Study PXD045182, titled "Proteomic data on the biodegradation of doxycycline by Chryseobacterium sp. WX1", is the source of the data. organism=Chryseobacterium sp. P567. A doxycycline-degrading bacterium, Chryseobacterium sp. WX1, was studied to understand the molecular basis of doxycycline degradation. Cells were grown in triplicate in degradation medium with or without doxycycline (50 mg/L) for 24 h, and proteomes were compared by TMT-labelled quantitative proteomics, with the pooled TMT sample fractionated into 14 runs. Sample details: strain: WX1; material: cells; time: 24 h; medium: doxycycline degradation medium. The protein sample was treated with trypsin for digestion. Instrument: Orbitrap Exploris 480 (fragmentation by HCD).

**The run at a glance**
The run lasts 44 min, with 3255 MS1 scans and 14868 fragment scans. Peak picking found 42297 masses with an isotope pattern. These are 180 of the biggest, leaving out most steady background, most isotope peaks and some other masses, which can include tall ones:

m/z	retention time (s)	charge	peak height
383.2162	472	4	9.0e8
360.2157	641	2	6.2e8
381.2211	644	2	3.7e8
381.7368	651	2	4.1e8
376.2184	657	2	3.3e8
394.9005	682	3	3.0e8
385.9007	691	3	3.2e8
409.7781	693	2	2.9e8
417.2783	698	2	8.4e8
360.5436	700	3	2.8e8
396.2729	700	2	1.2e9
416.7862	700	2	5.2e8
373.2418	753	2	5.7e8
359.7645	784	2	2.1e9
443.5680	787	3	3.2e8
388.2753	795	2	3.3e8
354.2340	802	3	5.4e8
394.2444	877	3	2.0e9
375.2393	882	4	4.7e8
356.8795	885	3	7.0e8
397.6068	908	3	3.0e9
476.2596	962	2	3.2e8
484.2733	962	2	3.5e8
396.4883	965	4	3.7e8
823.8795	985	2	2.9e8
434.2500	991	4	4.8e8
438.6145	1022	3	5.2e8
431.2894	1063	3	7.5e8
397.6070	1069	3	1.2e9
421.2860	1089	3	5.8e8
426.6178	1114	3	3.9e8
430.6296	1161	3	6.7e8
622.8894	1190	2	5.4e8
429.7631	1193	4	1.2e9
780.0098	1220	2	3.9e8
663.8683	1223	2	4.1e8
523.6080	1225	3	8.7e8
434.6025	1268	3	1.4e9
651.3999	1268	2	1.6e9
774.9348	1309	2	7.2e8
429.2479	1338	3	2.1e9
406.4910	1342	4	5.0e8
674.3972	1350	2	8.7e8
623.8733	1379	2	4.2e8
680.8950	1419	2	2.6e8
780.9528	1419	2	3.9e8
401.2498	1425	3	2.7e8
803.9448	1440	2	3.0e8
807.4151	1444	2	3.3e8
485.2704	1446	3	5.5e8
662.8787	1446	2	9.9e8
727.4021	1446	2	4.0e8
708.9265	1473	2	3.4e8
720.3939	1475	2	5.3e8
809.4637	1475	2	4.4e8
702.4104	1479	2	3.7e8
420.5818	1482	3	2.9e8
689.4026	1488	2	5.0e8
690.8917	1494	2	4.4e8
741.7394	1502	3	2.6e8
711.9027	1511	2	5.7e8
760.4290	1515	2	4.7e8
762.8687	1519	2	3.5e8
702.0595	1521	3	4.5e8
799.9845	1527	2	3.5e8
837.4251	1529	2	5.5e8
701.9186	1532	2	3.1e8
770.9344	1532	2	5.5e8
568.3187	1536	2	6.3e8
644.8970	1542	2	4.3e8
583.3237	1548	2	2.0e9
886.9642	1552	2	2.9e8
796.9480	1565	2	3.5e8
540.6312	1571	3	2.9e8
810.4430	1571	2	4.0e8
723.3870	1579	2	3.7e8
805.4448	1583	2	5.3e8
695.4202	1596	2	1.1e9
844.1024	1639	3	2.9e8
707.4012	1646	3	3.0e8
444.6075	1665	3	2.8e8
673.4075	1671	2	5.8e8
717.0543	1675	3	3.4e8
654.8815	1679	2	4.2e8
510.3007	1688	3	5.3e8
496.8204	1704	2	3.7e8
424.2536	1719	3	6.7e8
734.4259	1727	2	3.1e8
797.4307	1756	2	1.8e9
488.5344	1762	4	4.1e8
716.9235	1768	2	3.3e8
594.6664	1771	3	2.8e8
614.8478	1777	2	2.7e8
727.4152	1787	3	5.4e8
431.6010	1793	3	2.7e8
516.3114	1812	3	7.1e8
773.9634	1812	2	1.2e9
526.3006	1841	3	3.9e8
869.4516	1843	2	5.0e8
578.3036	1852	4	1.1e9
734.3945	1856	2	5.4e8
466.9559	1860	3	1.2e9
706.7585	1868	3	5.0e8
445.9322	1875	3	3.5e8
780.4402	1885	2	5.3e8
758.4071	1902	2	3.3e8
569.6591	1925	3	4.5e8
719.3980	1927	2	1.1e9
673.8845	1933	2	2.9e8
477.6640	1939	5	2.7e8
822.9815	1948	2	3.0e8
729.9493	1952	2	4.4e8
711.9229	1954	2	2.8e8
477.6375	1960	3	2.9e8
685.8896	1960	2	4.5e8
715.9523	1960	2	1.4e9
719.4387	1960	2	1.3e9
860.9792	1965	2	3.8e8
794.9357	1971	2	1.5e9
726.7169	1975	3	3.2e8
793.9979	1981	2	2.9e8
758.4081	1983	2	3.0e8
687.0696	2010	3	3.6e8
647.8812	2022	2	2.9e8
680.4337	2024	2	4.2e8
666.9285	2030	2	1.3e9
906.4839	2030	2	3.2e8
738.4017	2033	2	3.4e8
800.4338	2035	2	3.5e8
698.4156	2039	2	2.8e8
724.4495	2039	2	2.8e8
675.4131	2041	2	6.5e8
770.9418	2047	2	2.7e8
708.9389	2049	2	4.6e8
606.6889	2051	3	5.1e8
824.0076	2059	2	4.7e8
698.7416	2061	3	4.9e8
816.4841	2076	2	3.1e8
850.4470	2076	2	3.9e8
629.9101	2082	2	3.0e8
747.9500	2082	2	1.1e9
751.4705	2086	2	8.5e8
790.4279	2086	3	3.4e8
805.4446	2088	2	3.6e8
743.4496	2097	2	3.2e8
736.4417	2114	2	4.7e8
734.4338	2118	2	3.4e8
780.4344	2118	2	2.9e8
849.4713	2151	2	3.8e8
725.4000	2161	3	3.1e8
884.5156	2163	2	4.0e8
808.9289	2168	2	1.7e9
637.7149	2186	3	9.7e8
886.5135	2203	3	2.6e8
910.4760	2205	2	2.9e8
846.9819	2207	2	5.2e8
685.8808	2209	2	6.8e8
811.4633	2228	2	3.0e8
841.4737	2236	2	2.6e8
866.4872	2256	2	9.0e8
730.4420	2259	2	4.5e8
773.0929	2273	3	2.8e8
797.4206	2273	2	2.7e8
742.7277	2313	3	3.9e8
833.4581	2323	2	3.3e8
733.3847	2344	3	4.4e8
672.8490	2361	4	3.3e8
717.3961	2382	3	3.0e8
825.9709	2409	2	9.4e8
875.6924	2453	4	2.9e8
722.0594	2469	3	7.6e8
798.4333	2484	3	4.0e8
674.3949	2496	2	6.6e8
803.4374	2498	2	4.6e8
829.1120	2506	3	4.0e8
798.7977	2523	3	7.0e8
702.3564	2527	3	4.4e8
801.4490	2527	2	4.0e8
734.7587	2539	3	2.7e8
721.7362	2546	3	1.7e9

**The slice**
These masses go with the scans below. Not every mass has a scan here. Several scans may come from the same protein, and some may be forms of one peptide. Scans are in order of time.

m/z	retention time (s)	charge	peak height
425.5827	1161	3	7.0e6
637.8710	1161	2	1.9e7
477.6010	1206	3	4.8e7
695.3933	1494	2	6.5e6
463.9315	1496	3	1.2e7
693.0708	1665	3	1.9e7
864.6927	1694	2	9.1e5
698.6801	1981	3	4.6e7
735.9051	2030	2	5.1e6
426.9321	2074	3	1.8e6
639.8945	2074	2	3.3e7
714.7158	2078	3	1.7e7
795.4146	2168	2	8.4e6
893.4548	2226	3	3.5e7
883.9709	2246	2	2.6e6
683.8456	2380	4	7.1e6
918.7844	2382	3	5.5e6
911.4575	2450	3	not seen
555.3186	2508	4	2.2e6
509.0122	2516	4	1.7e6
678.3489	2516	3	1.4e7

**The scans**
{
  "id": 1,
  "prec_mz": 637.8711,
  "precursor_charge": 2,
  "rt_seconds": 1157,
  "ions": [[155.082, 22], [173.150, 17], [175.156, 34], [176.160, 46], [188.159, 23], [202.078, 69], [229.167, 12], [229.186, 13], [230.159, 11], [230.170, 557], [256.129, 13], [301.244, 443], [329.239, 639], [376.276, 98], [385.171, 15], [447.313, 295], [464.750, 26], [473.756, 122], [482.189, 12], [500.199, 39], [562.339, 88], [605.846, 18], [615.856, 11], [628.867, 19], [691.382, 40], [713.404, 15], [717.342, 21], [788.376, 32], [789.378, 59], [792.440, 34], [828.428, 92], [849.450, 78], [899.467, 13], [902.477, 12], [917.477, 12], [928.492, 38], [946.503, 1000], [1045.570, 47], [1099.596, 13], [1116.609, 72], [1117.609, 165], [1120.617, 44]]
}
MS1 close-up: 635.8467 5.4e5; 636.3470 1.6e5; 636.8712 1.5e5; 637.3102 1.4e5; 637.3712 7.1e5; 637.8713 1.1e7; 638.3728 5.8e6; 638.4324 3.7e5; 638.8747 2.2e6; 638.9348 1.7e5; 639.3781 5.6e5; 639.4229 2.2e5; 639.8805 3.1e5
Best match: (+229.16)-VPGTEDAK(+229.16)
Probability correct: 99%
From: 3-methyl-2-oxobutanoate dehydrogenase (2-methylpropanoyl-transferring) (EU348_08400, A0A411DLE1, Chryseobacterium indologenes)
Peak annotations: 155.082 is int PG; 230.170 is whole tag; 256.129 is int PGT; 301.244 is a1; 329.239 is b1; 376.276 is y1; 385.171 is int PGTE; 447.313 is y2; 464.750 is y7-H2O 2+; 473.756 is y7 2+; 500.199 is int PGTED; 562.339 is y3; 628.867 is parent-H2O 2+; 691.382 is y4; 713.404 is b5; 828.428 is b6; 849.450 is y6; 899.467 is b7; 928.492 is y7-H2O; 946.503 is y7

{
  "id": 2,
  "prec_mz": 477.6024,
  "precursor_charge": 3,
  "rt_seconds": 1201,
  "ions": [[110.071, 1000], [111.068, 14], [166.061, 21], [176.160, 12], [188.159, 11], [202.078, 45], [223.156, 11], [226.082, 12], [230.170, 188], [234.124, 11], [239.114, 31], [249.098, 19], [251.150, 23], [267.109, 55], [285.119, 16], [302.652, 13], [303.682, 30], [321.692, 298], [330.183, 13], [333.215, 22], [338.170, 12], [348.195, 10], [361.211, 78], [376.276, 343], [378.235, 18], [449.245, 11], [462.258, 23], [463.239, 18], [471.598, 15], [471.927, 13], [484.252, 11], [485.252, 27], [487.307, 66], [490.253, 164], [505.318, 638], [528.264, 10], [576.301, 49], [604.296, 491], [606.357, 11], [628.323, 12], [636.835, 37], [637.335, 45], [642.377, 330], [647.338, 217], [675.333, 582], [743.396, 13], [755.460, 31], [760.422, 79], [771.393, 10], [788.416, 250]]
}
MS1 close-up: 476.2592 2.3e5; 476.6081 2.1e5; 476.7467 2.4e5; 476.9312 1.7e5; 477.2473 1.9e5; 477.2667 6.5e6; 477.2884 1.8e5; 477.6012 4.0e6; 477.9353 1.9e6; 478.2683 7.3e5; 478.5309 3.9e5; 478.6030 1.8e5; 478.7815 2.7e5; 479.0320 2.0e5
Best match: (+229.16)-MENALHEK(+229.16) at M+1
Probability correct: 99%
From: 3-methyl-2-oxobutanoate dehydrogenase (2-methylpropanoyl-transferring) (EU348_08400, A0A411DLE1, Chryseobacterium indologenes)
Peak annotations: 110.071 is immonium H; 223.156 is int LH-CO; 230.170 is whole tag; 239.114 is int HE-CO; 249.098 is int HE-H2O; 251.150 is int LH; 267.109 is int HE; 321.692 is y3 2+; 333.215 is a1; 361.211 is b1; 376.276 is y1; 378.235 is y4 2+; 462.258 is a2; 463.239 is b6 2+; 487.307 is y2-H2O; 490.253 is b2; 505.318 is y2; 576.301 is a3; 604.296 is b3; 642.377 is y3; 647.338 is a4; 675.333 is b4; 755.460 is y4; 760.422 is a5; 771.393 is b5-NH3; 788.416 is b5

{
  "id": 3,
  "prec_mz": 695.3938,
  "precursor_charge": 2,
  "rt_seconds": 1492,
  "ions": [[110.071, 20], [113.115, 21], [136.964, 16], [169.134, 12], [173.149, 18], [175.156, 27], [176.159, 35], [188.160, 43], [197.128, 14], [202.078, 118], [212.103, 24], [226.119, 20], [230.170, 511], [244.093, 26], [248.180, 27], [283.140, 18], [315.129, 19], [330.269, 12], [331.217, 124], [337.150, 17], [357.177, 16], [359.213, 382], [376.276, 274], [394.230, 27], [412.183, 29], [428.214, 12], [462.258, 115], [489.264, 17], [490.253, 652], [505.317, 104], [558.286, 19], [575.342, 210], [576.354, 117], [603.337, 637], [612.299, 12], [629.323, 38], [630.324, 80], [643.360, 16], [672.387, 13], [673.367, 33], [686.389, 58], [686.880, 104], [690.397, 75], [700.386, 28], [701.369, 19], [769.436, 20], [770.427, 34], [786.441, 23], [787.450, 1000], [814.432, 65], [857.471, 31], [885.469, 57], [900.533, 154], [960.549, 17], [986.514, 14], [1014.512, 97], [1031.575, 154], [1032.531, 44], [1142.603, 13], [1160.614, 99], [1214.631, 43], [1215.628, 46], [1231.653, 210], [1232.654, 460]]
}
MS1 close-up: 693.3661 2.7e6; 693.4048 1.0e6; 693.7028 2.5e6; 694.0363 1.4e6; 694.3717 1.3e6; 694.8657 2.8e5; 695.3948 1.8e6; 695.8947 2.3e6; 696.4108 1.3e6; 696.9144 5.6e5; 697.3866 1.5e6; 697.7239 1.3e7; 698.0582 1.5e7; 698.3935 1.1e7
Best match: (+229.16)-EMLPNAEK(+229.16)
Probability correct: 99%
From: 3-methyl-2-oxobutanoate dehydrogenase (2-methylpropanoyl-transferring) (EU348_08400, A0A411DLE1, Chryseobacterium indologenes)
Peak annotations: 212.103 is int PN; 230.170 is whole tag; 283.140 is int PNA; 315.129 is int NAE; 331.217 is a1; 359.213 is b1; 376.276 is y1; 394.230 is y5 2+; 412.183 is int PNAE; 462.258 is a2; 490.253 is b2; 505.317 is y2; 575.342 is a3; 576.354 is y3; 603.337 is b3; 672.387 is y4-H2O; 673.367 is y4-NH3; 686.389 is parent-H2O 2+; 686.880 is parent-NH3 2+; 690.397 is y4; 700.386 is b4; 769.436 is y5-H2O; 770.427 is y5-NH3; 786.441 is a5; 787.450 is y5; 814.432 is b5; 857.471 is a6; 885.469 is b6; 900.533 is y6; 986.514 is a7; 1014.512 is b7; 1031.575 is y7

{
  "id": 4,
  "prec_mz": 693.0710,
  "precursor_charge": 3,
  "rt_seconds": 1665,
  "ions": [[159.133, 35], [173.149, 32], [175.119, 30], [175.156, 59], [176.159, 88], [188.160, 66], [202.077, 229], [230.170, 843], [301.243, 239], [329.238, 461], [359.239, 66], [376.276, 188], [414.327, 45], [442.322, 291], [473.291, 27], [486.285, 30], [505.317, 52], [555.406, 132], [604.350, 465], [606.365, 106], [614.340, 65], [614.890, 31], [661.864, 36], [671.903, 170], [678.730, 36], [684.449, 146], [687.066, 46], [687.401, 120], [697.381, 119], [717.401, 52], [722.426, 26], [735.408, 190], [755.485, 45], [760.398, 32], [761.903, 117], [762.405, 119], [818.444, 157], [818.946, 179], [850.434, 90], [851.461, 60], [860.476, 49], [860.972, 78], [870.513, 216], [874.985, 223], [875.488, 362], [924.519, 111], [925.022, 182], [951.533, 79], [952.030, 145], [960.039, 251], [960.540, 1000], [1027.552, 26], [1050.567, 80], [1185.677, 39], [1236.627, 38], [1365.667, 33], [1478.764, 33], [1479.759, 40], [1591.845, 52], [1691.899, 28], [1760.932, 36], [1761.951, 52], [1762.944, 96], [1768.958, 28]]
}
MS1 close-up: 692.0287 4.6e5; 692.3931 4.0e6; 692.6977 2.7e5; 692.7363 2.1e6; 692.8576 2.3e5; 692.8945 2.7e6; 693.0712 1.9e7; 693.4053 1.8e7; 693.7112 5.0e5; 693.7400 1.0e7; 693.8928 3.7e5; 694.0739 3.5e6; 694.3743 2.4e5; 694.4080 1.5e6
Best match: (+229.16)-VIIEADK(+229.16)DETEK(+229.16)
Probability correct: 99%
From: 3-methyl-2-oxobutanoate dehydrogenase (2-methylpropanoyl-transferring) (EU348_08400, A0A411DLE1, Chryseobacterium indologenes)
Peak annotations: 230.170 is whole tag; 301.243 is a1; 329.238 is b1; 376.276 is y1; 414.327 is a2; 442.322 is b2; 473.291 is int DK(+229.16); 505.317 is y2; 555.406 is b3; 604.350 is y6 2+; 606.365 is y3; 661.864 is y7 2+; 671.903 is b8 2+; 684.449 is b4; 687.066 is parent-H2O 3+; 687.401 is parent-NH3 3+; 697.381 is y8 2+; 717.401 is y4-H2O; 735.408 is y4; 755.485 is b5; 761.903 is y9 2+; 762.405 is y9 2+ iso1; 818.444 is y10 2+; 818.946 is y10 2+ iso1; 850.434 is y5; 851.461 is b11 2+; 870.513 is b6; 874.985 is y11 2+; 875.488 is y11 2+ iso1

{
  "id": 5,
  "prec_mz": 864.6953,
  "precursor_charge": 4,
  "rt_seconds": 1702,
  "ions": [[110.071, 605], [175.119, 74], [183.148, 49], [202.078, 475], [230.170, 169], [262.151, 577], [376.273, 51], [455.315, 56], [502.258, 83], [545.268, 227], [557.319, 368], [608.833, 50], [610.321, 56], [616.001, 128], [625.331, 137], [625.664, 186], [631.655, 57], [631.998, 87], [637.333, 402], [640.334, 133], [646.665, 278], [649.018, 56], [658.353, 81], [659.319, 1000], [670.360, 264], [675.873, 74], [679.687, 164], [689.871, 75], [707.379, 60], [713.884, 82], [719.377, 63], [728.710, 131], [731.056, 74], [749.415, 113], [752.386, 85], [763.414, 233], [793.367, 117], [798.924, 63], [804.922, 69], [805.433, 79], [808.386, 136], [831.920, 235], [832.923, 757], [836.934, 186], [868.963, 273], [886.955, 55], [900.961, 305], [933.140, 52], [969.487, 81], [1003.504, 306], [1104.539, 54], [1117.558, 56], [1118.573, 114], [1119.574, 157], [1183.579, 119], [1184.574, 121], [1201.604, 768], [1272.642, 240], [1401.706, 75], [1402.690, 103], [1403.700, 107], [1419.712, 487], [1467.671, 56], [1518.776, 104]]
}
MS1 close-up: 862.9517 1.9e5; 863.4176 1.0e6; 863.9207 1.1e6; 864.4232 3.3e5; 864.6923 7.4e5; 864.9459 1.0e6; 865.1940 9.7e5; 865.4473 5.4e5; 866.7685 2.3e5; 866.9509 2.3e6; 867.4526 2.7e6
Best match: (+229.16)-NAEDPK(+229.16)PETVMQ(+0.98)HVFAPTPITEETGTR at M+1
Probability correct: 80%
Also possible: (+229.16)-NAEDPK(+229.16)PETVMQHVFAPTPITEETGTR at M+2 - 10%
Deamidation and a 13C precursor both add about 1 Da.
From: 3-methyl-2-oxobutanoate dehydrogenase (2-methylpropanoyl-transferring) (EU348_08400, A0A411DLE1, Chryseobacterium indologenes)
Peak annotations (first sequence): 110.071 is immonium H; 175.119 is y1; 230.170 is whole tag; 455.315 is int PK(+229.16); 502.258 is y9 2+; 545.268 is y5-H2O; 557.319 is b6 2+; 659.319 is b4; 670.360 is b8 2+; 793.367 is y7; 1003.504 is y9; 1118.573 is b16-H2O 2+; 1184.574 is y11-NH3; 1201.604 is y11; 1272.642 is y12; 1401.706 is y13-H2O; 1402.690 is y13-NH3; 1403.700 is y13-NH3 iso1; 1419.712 is y13; 1518.776 is y14

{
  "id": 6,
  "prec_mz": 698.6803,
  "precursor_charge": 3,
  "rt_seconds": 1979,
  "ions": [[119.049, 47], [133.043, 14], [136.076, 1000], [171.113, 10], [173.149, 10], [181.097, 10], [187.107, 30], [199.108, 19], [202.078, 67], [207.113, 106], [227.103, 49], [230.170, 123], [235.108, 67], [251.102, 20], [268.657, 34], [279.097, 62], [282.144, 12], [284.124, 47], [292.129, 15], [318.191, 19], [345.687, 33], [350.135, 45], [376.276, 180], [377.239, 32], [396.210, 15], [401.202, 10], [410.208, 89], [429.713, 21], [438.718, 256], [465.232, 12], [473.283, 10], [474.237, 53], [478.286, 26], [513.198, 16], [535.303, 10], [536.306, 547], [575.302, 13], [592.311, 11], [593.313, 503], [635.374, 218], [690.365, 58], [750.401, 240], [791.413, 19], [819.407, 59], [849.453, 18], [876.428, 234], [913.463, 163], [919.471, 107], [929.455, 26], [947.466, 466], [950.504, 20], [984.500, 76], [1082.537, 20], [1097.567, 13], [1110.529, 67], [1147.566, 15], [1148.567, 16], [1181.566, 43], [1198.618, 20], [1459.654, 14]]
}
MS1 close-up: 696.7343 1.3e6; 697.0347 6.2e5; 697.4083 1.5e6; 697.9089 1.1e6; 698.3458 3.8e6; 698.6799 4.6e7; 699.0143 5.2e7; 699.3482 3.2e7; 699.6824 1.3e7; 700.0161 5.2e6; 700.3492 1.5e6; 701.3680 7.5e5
Best match: (+229.16)-FTDPEGAYAYDVC(+57.02)K(+229.16)
Probability correct: 99%
From: 3-isopropylmalate dehydrogenase (leuB, A0A411DMT0, Chryseobacterium indologenes)
Peak annotations: 133.043 is immonium C(cam); 136.076 is immonium Y; 199.108 is int PE-CO; 207.113 is int AY-CO; 227.103 is int PE; 230.170 is whole tag; 235.108 is int AY; 251.102 is int YD-CO; 268.657 is y2 2+; 279.097 is int YD; 284.124 is int PEG; 292.129 is int GAY; 318.191 is y3 2+; 350.135 is int AYD; 376.276 is y1; 377.239 is b1; 478.286 is b2; 513.198 is int YAYD; 536.306 is y2; 575.302 is b3-H2O; 593.313 is b3; 635.374 is y3; 690.365 is b4; 750.401 is y4; 791.413 is a5; 819.407 is b5; 876.428 is b6; 913.463 is y5; 919.471 is a7; 929.455 is b7-H2O; 947.466 is b7; 984.500 is y6; 1082.537 is a8; 1110.529 is b8; 1147.566 is y7; 1148.567 is y7 iso1; 1181.566 is b9; 1459.654 is b11

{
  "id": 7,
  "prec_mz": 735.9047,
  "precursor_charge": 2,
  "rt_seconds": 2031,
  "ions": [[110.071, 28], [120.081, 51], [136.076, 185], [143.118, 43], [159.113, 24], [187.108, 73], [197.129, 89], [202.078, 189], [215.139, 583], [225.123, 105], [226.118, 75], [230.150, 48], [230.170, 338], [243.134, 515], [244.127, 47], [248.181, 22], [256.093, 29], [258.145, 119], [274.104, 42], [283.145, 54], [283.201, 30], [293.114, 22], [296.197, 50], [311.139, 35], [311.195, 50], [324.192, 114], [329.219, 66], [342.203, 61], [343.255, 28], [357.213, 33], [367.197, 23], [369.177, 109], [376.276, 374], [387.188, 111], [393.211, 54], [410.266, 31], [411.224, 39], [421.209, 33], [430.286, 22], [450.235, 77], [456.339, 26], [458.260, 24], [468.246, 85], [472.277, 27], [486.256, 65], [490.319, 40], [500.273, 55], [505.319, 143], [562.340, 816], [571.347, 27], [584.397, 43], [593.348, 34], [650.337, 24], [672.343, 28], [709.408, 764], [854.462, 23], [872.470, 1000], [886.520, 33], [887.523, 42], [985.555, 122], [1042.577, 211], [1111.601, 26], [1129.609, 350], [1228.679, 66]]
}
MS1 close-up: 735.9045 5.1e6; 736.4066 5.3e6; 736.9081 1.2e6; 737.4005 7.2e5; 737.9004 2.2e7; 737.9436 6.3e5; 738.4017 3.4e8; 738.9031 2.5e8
Best match: ELVSGIYFGEK(+229.16)
Probability correct: 99%
From: 3-isopropylmalate dehydrogenase (leuB, A0A411DMT0, Chryseobacterium indologenes)
Peak annotations: 120.081 is immonium F; 136.076 is immonium Y; 159.113 is int VS-CO; 187.108 is int VS; 215.139 is a2; 225.123 is b2-H2O; 226.118 is int VSG-H2O; 230.170 is whole tag; 243.134 is b2; 244.127 is int VSG; 258.145 is int SGI; 283.145 is int YF-CO; 311.139 is int YF; 324.192 is b3-H2O; 342.203 is b3; 357.213 is int LVSG; 376.276 is y1; 411.224 is b4-H2O; 421.209 is int SGIY; 458.260 is a5; 468.246 is b5-H2O; 486.256 is b5; 505.319 is y2; 562.340 is y3; 709.408 is y4; 854.462 is y5-H2O; 872.470 is y5; 985.555 is y6; 1042.577 is y7; 1111.601 is y8-H2O; 1129.609 is y8; 1228.679 is y9

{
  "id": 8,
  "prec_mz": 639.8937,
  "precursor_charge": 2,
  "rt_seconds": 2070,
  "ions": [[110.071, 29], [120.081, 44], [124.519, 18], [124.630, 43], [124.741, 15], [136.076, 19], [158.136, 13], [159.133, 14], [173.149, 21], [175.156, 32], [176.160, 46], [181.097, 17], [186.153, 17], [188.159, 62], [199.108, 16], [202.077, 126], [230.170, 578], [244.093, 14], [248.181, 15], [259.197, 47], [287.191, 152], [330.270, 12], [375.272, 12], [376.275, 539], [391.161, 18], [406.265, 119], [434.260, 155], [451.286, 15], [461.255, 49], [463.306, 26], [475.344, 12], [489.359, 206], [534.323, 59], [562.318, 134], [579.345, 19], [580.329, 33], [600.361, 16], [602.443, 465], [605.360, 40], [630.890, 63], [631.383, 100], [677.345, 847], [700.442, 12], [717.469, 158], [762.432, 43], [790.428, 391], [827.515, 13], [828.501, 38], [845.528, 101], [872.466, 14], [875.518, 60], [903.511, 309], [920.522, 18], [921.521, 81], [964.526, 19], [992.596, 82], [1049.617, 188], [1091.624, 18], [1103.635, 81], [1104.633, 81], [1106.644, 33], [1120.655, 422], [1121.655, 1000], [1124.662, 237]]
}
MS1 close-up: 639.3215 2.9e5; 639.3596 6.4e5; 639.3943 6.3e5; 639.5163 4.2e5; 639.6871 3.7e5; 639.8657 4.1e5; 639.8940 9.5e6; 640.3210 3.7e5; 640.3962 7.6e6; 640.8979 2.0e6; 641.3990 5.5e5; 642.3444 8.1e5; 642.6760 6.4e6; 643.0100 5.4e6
Best match: (+229.16)-GFQDLIK(+229.16)
Probability correct: 99%
From: Adenosine kinase (EU348_09925, A0A411DMC6, Chryseobacterium indologenes)
Peak annotations: 120.081 is immonium F; 230.170 is whole tag; 244.093 is int QD; 259.197 is a1; 287.191 is b1; 376.275 is y1; 391.161 is int FQD; 406.265 is a2; 434.260 is b2; 489.359 is y2; 534.323 is a3; 562.318 is b3; 602.443 is y3; 630.890 is parent-H2O 2+; 631.383 is parent-NH3 2+; 677.345 is b4; 700.442 is y4-NH3; 717.469 is y4; 762.432 is a5; 790.428 is b5; 827.515 is y5-H2O; 828.501 is y5-NH3; 845.528 is y5; 875.518 is a6; 903.511 is b6; 992.596 is y6

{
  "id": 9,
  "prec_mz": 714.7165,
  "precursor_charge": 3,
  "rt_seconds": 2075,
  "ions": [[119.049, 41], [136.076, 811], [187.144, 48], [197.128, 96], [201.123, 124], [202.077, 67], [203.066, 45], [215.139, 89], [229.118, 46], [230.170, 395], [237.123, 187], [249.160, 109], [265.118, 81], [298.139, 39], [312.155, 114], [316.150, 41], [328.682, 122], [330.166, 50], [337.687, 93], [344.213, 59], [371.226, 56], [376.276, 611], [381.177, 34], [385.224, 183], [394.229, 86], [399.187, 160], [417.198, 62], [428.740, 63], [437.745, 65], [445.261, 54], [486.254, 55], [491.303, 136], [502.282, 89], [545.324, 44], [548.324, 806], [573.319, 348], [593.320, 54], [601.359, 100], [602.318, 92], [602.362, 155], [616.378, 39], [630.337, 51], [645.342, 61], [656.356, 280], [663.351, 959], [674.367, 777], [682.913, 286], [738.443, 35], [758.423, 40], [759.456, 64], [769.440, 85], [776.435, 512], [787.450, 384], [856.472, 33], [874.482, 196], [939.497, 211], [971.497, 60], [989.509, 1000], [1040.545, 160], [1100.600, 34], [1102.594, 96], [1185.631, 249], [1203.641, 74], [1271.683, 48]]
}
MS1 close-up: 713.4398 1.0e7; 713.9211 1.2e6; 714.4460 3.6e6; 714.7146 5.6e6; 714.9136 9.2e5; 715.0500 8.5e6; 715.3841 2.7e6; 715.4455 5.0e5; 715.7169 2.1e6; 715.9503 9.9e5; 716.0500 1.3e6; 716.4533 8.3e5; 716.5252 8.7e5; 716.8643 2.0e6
Best match: (+229.16)-NTGATISDITYLDGDK(+229.16)
Probability correct: 65%
Also possible: (+229.16)-NTGATLSDITYLDGDK(+229.16) - 35%
The I/L forms fit the peaks equally well.
From: Citrate synthase (EG352_17360, A0A1Z3W7E1, Chryseobacterium indologenes)
Peak annotations (first sequence): 136.076 is immonium Y; 187.144 is int TI-CO; 197.128 is int TI-H2O; 201.123 is int IS; 203.066 is int SD; 215.139 is int TI; 229.118 is int DI; 230.170 is whole tag; 237.123 is int TY-CO; 265.118 is int TY; 298.139 is int ISD-H2O; 312.155 is int DIT-H2O; 316.150 is int ISD; 330.166 is int DIT; 344.213 is b1; 376.276 is y1; 417.198 is int TISD; 445.261 is b2; 491.303 is y2; 502.282 is b3; 545.324 is a4; 548.324 is y3; 573.319 is b4; 645.342 is y4-H2O; 656.356 is b5-H2O; 663.351 is y4; 674.367 is b5; 758.423 is y5-H2O; 759.456 is a6; 769.440 is b6-H2O; 776.435 is y5; 787.450 is b6; 856.472 is b7-H2O; 874.482 is b7; 939.497 is y6; 971.497 is b8-H2O; 989.509 is b8; 1040.545 is y7; 1102.594 is b9; 1185.631 is b10-H2O; 1203.641 is b10

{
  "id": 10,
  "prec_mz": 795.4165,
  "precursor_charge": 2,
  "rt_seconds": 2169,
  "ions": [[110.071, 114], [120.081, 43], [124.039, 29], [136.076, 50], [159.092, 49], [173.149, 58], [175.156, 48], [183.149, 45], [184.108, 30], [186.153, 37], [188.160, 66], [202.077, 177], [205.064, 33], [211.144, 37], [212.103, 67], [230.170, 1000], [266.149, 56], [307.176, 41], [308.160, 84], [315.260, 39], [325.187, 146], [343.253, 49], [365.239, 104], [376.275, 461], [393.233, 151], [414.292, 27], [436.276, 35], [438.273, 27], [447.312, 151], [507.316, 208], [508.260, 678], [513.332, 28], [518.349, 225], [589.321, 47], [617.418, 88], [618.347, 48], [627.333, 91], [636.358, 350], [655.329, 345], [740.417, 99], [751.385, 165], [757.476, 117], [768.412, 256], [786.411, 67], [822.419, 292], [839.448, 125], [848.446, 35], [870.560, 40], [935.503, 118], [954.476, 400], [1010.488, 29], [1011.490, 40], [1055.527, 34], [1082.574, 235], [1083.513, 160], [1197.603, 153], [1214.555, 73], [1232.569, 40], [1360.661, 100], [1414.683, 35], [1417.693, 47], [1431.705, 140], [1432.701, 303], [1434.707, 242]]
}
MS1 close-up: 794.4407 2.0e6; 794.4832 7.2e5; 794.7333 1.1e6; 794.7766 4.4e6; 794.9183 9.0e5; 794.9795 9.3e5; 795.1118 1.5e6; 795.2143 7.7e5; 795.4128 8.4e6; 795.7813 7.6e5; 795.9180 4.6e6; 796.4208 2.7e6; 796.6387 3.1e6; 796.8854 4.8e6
Best match: (+229.16)-YN(+0.98)FIADEMK(+229.16)
Probability correct: 99%
From: Citrate synthase (EG352_17360, A0A1Z3W7E1, Chryseobacterium indologenes)
Peak annotations: 120.081 is immonium F; 136.076 is immonium Y; 230.170 is whole tag; 365.239 is a1; 376.275 is y1; 393.233 is b1; 507.316 is y2; 508.260 is b2; 618.347 is y3-H2O; 627.333 is a3; 636.358 is y3; 655.329 is b3; 740.417 is a4; 751.385 is y4; 768.412 is b4; 786.411 is parent-H2O 2+; 822.419 is y5; 839.448 is b5; 935.503 is y6; 954.476 is b6; 1055.527 is a7; 1082.574 is y7; 1083.513 is b7; 1197.603 is y8; 1214.555 is b8

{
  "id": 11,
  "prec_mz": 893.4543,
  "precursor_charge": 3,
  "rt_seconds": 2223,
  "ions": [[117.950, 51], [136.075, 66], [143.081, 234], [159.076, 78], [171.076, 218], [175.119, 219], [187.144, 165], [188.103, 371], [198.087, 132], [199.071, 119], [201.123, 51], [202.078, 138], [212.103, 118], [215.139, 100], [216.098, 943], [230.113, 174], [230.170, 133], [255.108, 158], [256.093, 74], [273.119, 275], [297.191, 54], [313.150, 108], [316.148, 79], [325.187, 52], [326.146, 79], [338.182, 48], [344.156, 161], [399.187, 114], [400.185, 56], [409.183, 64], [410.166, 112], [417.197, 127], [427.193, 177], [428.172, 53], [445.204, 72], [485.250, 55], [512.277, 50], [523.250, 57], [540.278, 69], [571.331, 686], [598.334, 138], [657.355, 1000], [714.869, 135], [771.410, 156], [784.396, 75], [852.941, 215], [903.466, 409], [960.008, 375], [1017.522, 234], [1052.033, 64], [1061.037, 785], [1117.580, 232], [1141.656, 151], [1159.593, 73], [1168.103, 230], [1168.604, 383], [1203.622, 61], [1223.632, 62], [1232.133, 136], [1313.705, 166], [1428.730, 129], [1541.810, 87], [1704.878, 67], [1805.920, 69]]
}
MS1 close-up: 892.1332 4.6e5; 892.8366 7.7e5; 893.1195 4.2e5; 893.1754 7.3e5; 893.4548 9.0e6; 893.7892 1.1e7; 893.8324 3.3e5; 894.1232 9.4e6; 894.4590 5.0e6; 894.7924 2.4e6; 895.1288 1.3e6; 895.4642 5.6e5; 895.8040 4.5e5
Best match: NTGATISDITYLDGDK(+229.16)GELFYR
Probability correct: 50%
Also possible: NTGATLSDITYLDGDK(+229.16)GELFYR - 50%
The I/L forms fit the peaks equally well.
From: Citrate synthase (EG352_17360, A0A1Z3W7E1, Chryseobacterium indologenes)
Peak annotations (first sequence): 136.075 is immonium Y; 159.076 is int TG; 175.119 is y1; 187.144 is int TI-CO; 188.103 is a2; 198.087 is b2-H2O; 199.071 is b2-NH3; 201.123 is int IS; 212.103 is int TGA-H2O; 215.139 is int TI; 216.098 is b2; 230.113 is int TGA; 230.170 is whole tag; 255.108 is b3-H2O; 256.093 is b3-NH3; 273.119 is b3; 316.148 is int ISD; 326.146 is b4-H2O; 338.182 is y2; 344.156 is b4; 417.197 is int TISD; 427.193 is b5-H2O; 445.204 is b5; 485.250 is y3; 540.278 is b6-H2O; 571.331 is y7 2+; 598.334 is y4; 657.355 is y9 2+; 714.869 is y10 2+; 771.410 is y11 2+; 784.396 is y6; 852.941 is y12 2+; 903.466 is y13 2+; 960.008 is y14 2+; 1017.522 is y15 2+; 1052.033 is y16-H2O 2+; 1061.037 is y16 2+; 1117.580 is y17 2+; 1141.656 is y7; 1159.593 is y18-NH3 2+; 1168.103 is y18 2+; 1168.604 is y18 2+ iso1; 1203.622 is y19 2+; 1232.133 is y20 2+; 1313.705 is y9; 1428.730 is y10; 1541.810 is y11; 1704.878 is y12; 1805.920 is y13

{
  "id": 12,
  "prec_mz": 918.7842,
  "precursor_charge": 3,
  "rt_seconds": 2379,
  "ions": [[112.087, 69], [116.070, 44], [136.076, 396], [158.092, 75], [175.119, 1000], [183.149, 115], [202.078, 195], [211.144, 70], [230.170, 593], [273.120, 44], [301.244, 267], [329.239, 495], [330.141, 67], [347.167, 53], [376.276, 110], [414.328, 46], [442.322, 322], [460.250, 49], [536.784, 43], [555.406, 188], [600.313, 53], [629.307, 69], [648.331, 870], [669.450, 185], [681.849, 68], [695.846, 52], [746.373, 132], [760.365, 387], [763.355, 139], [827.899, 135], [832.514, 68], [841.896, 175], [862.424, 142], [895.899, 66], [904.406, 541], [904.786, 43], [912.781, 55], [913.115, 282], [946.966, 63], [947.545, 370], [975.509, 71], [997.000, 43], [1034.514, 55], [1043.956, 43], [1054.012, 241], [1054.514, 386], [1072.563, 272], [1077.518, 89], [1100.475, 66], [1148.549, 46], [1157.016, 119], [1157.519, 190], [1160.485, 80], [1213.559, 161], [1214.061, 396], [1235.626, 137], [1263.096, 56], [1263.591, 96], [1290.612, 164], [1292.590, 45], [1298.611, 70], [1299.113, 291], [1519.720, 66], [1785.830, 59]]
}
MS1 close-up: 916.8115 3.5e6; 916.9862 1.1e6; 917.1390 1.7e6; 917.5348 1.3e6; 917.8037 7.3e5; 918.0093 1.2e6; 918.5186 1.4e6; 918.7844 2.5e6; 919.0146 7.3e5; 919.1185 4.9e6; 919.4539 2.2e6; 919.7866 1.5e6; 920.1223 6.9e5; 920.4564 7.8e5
Best match: (+229.16)-VILNYDGNSYEYPIVDSTIGDR and a sodium ion in place of a proton (+21.982 Da), position not fixed by the fragments
Probability correct: 90%
From: Citrate synthase (EG352_17360, A0A1Z3W7E1, Chryseobacterium indologenes)
Peak annotations: 112.087 is immonium R-NH3; 136.076 is immonium Y; 158.092 is y1-NH3; 175.119 is y1; 183.149 is int PI-CO; 211.144 is int PI; 230.170 is whole tag; 273.120 is y2-NH3; 301.244 is a1; 329.239 is b1; 330.141 is y3-NH3; 347.167 is y3; 414.328 is a2; 442.322 is b2; 460.250 is y4; 536.784 is y10 2+; 555.406 is b3; 648.331 is y6; 669.450 is b4; 763.355 is y7; 832.514 is b5; 862.424 is y8; 895.899 is y16-NH3 2+; 904.406 is y16 2+; 912.781 is parent-H2O 3+; 913.115 is parent-NH3 3+; 947.545 is b6; 975.509 is y9; 1072.563 is y10; 1100.475 is y19 2+; 1157.016 is y20 2+; 1157.519 is y20 2+ iso1; 1213.559 is y21 2+; 1214.061 is y21 2+ iso1; 1235.626 is y11; 1519.720 is b11

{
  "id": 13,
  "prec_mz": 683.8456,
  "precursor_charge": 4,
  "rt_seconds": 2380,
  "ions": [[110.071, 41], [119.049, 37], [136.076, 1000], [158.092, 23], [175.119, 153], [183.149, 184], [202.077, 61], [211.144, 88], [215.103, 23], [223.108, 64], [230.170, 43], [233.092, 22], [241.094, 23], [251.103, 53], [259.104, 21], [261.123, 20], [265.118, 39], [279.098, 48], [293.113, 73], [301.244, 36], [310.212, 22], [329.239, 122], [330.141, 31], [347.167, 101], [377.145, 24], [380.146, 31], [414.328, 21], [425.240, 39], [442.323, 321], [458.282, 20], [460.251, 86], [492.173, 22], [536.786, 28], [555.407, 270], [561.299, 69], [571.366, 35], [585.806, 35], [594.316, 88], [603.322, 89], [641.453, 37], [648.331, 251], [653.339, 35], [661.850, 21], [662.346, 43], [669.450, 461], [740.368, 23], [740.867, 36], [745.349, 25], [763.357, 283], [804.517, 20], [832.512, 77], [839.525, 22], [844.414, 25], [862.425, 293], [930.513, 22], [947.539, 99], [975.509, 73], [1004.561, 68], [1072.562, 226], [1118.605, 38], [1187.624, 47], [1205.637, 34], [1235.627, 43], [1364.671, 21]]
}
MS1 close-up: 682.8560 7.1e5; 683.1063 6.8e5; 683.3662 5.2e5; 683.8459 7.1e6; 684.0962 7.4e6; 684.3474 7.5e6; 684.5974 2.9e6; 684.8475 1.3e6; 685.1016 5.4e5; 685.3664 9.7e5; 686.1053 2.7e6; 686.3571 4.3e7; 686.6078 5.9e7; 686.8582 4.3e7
Against scan 12, this peptide measures about 21.98 Da lighter. The peaks in common include scan 12's y4, y6, y7, y8, y9, y10, y10 2+ and y11.
Best match: (+229.16)-VILNYDGNSYEYPIVDSTIGDR
Probability correct: 99%
From: Citrate synthase (EG352_17360, A0A1Z3W7E1, Chryseobacterium indologenes)
Peak annotations: 136.076 is immonium Y; 158.092 is y1-NH3; 175.119 is y1; 183.149 is int PI-CO; 211.144 is int PI; 215.103 is int VD; 223.108 is int SY-CO; 230.170 is whole tag; 233.092 is int SY-H2O; 241.094 is int GNS-H2O; 251.103 is int SY; 259.104 is int GNS; 261.123 is int YP; 265.118 is int YE-CO; 279.098 is int YD; 293.113 is int YE; 301.244 is a1; 310.212 is int PIV; 329.239 is b1; 330.141 is y3-NH3; 347.167 is y3; 380.146 is int SYE; 414.328 is a2; 425.240 is int PIVD; 442.323 is b2; 460.251 is y4; 536.786 is y10 2+; 555.407 is b3; 561.299 is y5; 641.453 is a4; 648.331 is y6; 669.450 is b4; 745.349 is y7-H2O; 763.357 is y7; 804.517 is a5; 832.512 is b5; 844.414 is y8-H2O; 862.425 is y8; 930.513 is b6-NH3; 947.539 is b6; 975.509 is y9; 1004.561 is b7; 1072.562 is y10; 1118.605 is b8; 1187.624 is b9-H2O; 1205.637 is b9; 1235.627 is y11; 1364.671 is y12

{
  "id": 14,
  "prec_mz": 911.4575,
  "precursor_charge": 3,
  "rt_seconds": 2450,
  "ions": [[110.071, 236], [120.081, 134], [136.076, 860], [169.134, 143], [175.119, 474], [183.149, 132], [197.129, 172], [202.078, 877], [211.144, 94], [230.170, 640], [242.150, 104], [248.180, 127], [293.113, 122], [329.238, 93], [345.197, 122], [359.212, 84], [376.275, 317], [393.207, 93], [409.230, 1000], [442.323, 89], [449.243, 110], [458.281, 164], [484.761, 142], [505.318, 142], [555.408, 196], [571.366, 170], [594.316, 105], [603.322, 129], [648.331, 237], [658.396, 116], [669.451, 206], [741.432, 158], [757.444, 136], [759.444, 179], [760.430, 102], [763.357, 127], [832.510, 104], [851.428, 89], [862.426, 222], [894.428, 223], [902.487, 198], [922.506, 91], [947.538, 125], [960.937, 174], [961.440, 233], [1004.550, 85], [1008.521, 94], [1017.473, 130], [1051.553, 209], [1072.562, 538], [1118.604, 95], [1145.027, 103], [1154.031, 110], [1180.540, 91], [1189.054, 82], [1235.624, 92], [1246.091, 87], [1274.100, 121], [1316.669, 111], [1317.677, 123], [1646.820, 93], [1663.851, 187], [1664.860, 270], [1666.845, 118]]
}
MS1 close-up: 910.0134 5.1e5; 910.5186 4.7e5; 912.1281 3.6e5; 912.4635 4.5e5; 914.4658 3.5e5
Same neutral mass as scan 13, at another charge. Recurring here: that scan's b6, b8, y1, y6, y7, y8, y10 and y11.
Best match: (+229.16)-VILNYDGNSYEYPIVDSTIGDR
Probability correct: 99%
From: Citrate synthase (EG352_17360, A0A1Z3W7E1, Chryseobacterium indologenes)
Peak annotations: 136.076 is immonium Y; 175.119 is y1; 230.170 is whole tag; 329.238 is b1; 442.323 is b2; 555.408 is b3; 648.331 is y6; 669.451 is b4; 763.357 is y7; 832.510 is b5; 862.426 is y8; 947.538 is b6; 1072.562 is y10; 1118.604 is b8; 1235.624 is y11

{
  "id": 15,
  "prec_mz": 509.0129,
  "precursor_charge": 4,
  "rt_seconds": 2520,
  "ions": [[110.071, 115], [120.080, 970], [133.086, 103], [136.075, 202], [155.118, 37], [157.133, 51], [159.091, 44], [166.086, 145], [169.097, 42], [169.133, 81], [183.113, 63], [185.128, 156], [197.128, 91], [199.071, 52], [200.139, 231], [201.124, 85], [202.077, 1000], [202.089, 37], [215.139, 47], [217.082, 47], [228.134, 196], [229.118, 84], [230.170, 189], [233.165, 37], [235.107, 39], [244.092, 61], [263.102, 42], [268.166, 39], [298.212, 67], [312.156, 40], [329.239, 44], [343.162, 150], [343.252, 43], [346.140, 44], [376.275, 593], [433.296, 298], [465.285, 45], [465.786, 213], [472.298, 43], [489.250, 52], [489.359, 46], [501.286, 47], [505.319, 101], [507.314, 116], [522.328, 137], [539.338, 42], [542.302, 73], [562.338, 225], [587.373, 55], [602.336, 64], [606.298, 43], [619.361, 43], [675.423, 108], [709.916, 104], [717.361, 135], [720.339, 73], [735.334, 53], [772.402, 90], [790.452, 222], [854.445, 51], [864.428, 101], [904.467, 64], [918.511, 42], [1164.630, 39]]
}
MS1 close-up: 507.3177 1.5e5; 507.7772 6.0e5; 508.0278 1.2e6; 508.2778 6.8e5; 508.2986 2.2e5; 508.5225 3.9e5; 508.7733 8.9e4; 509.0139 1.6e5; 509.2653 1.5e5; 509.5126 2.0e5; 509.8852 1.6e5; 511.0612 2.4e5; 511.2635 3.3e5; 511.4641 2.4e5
Best match: (+229.16)-VDGTDFVESFEAMK(+229.16)
Probability correct: 90%
From: 3-methyl-2-oxobutanoate dehydrogenase (2-methylpropanoyl-transferring) (EU348_08400, A0A411DLE1, Chryseobacterium indologenes)
Peak annotations: 120.080 is immonium F; 230.170 is whole tag; 329.239 is b1; 376.275 is y1; 501.286 is b3; 507.314 is y2; 602.336 is b4; 717.361 is b5; 864.428 is b6

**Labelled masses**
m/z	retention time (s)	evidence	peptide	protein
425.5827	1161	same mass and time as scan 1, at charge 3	(+229.16)-VPGTEDAK(+229.16)	3-methyl-2-oxobutanoate dehydrogenase (2-methylpropanoyl-transferring) (A0A411DLE1)
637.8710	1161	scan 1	(+229.16)-VPGTEDAK(+229.16)	3-methyl-2-oxobutanoate dehydrogenase (2-methylpropanoyl-transferring) (A0A411DLE1)
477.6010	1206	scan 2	(+229.16)-MENALHEK(+229.16) at M+1	3-methyl-2-oxobutanoate dehydrogenase (2-methylpropanoyl-transferring) (A0A411DLE1)
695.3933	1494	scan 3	(+229.16)-EMLPNAEK(+229.16)	3-methyl-2-oxobutanoate dehydrogenase (2-methylpropanoyl-transferring) (A0A411DLE1)
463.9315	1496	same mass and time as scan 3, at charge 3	(+229.16)-EMLPNAEK(+229.16)	3-methyl-2-oxobutanoate dehydrogenase (2-methylpropanoyl-transferring) (A0A411DLE1)
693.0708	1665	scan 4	(+229.16)-VIIEADK(+229.16)DETEK(+229.16)	3-methyl-2-oxobutanoate dehydrogenase (2-methylpropanoyl-transferring) (A0A411DLE1)
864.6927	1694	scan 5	(+229.16)-NAEDPK(+229.16)PETVMQ(+0.98)HVFAPTPITEETGTR at M+1 (uncertain)	3-methyl-2-oxobutanoate dehydrogenase (2-methylpropanoyl-transferring) (A0A411DLE1)
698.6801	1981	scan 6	(+229.16)-FTDPEGAYAYDVC(+57.02)K(+229.16)	leuB
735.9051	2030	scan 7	ELVSGIYFGEK(+229.16)	leuB
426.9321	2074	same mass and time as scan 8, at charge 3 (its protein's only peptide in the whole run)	(+229.16)-GFQDLIK(+229.16)	Adenosine kinase (A0A411DMC6) (rests on one peptide)
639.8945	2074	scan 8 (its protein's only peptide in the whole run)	(+229.16)-GFQDLIK(+229.16)	Adenosine kinase (A0A411DMC6) (rests on one peptide)
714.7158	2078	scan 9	(+229.16)-NTGATISDITYLDGDK(+229.16) (I or L uncertain)	Citrate synthase (A0A1Z3W7E1)
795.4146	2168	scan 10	(+229.16)-YN(+0.98)FIADEMK(+229.16)	Citrate synthase (A0A1Z3W7E1)
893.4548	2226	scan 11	NTGATISDITYLDGDK(+229.16)GELFYR (I or L uncertain)	Citrate synthase (A0A1Z3W7E1)
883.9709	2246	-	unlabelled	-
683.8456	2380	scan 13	(+229.16)-VILNYDGNSYEYPIVDSTIGDR	Citrate synthase (A0A1Z3W7E1)
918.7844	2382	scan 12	(+229.16)-VILNYDGNSYEYPIVDSTIGDR with a sodium ion in place of a proton (+21.982 Da); the site is not settled	Citrate synthase (A0A1Z3W7E1)
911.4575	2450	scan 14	(+229.16)-VILNYDGNSYEYPIVDSTIGDR	Citrate synthase (A0A1Z3W7E1)
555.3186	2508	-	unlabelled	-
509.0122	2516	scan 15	(+229.16)-VDGTDFVESFEAMK(+229.16)	3-methyl-2-oxobutanoate dehydrogenase (2-methylpropanoyl-transferring) (A0A411DLE1)
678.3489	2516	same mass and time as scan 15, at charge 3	(+229.16)-VDGTDFVESFEAMK(+229.16)	3-methyl-2-oxobutanoate dehydrogenase (2-methylpropanoyl-transferring) (A0A411DLE1)

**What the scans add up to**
- Scans 1, 2, 3, 4, 5 and 15: 6 peptides of 3-methyl-2-oxobutanoate dehydrogenase (2-methylpropanoyl-transferring) (EU348_08400, A0A411DLE1, Chryseobacterium indologenes). These scans cover residues 1-8, 221-234, 320-346, 532-539, 556-567 and 672-679 of its 690 residues.
- Scans 6 and 7: 2 peptides of 3-isopropylmalate dehydrogenase (leuB, A0A411DMT0, Chryseobacterium indologenes). These scans cover residues 139-163 of its 374 residues.
- Scans 9, 10, 11, 12, 13 and 14: 4 peptides of Citrate synthase (EG352_17360, A0A1Z3W7E1, Chryseobacterium indologenes). These scans cover residues 6-27, 49-70 and 111-119 of its 428 residues.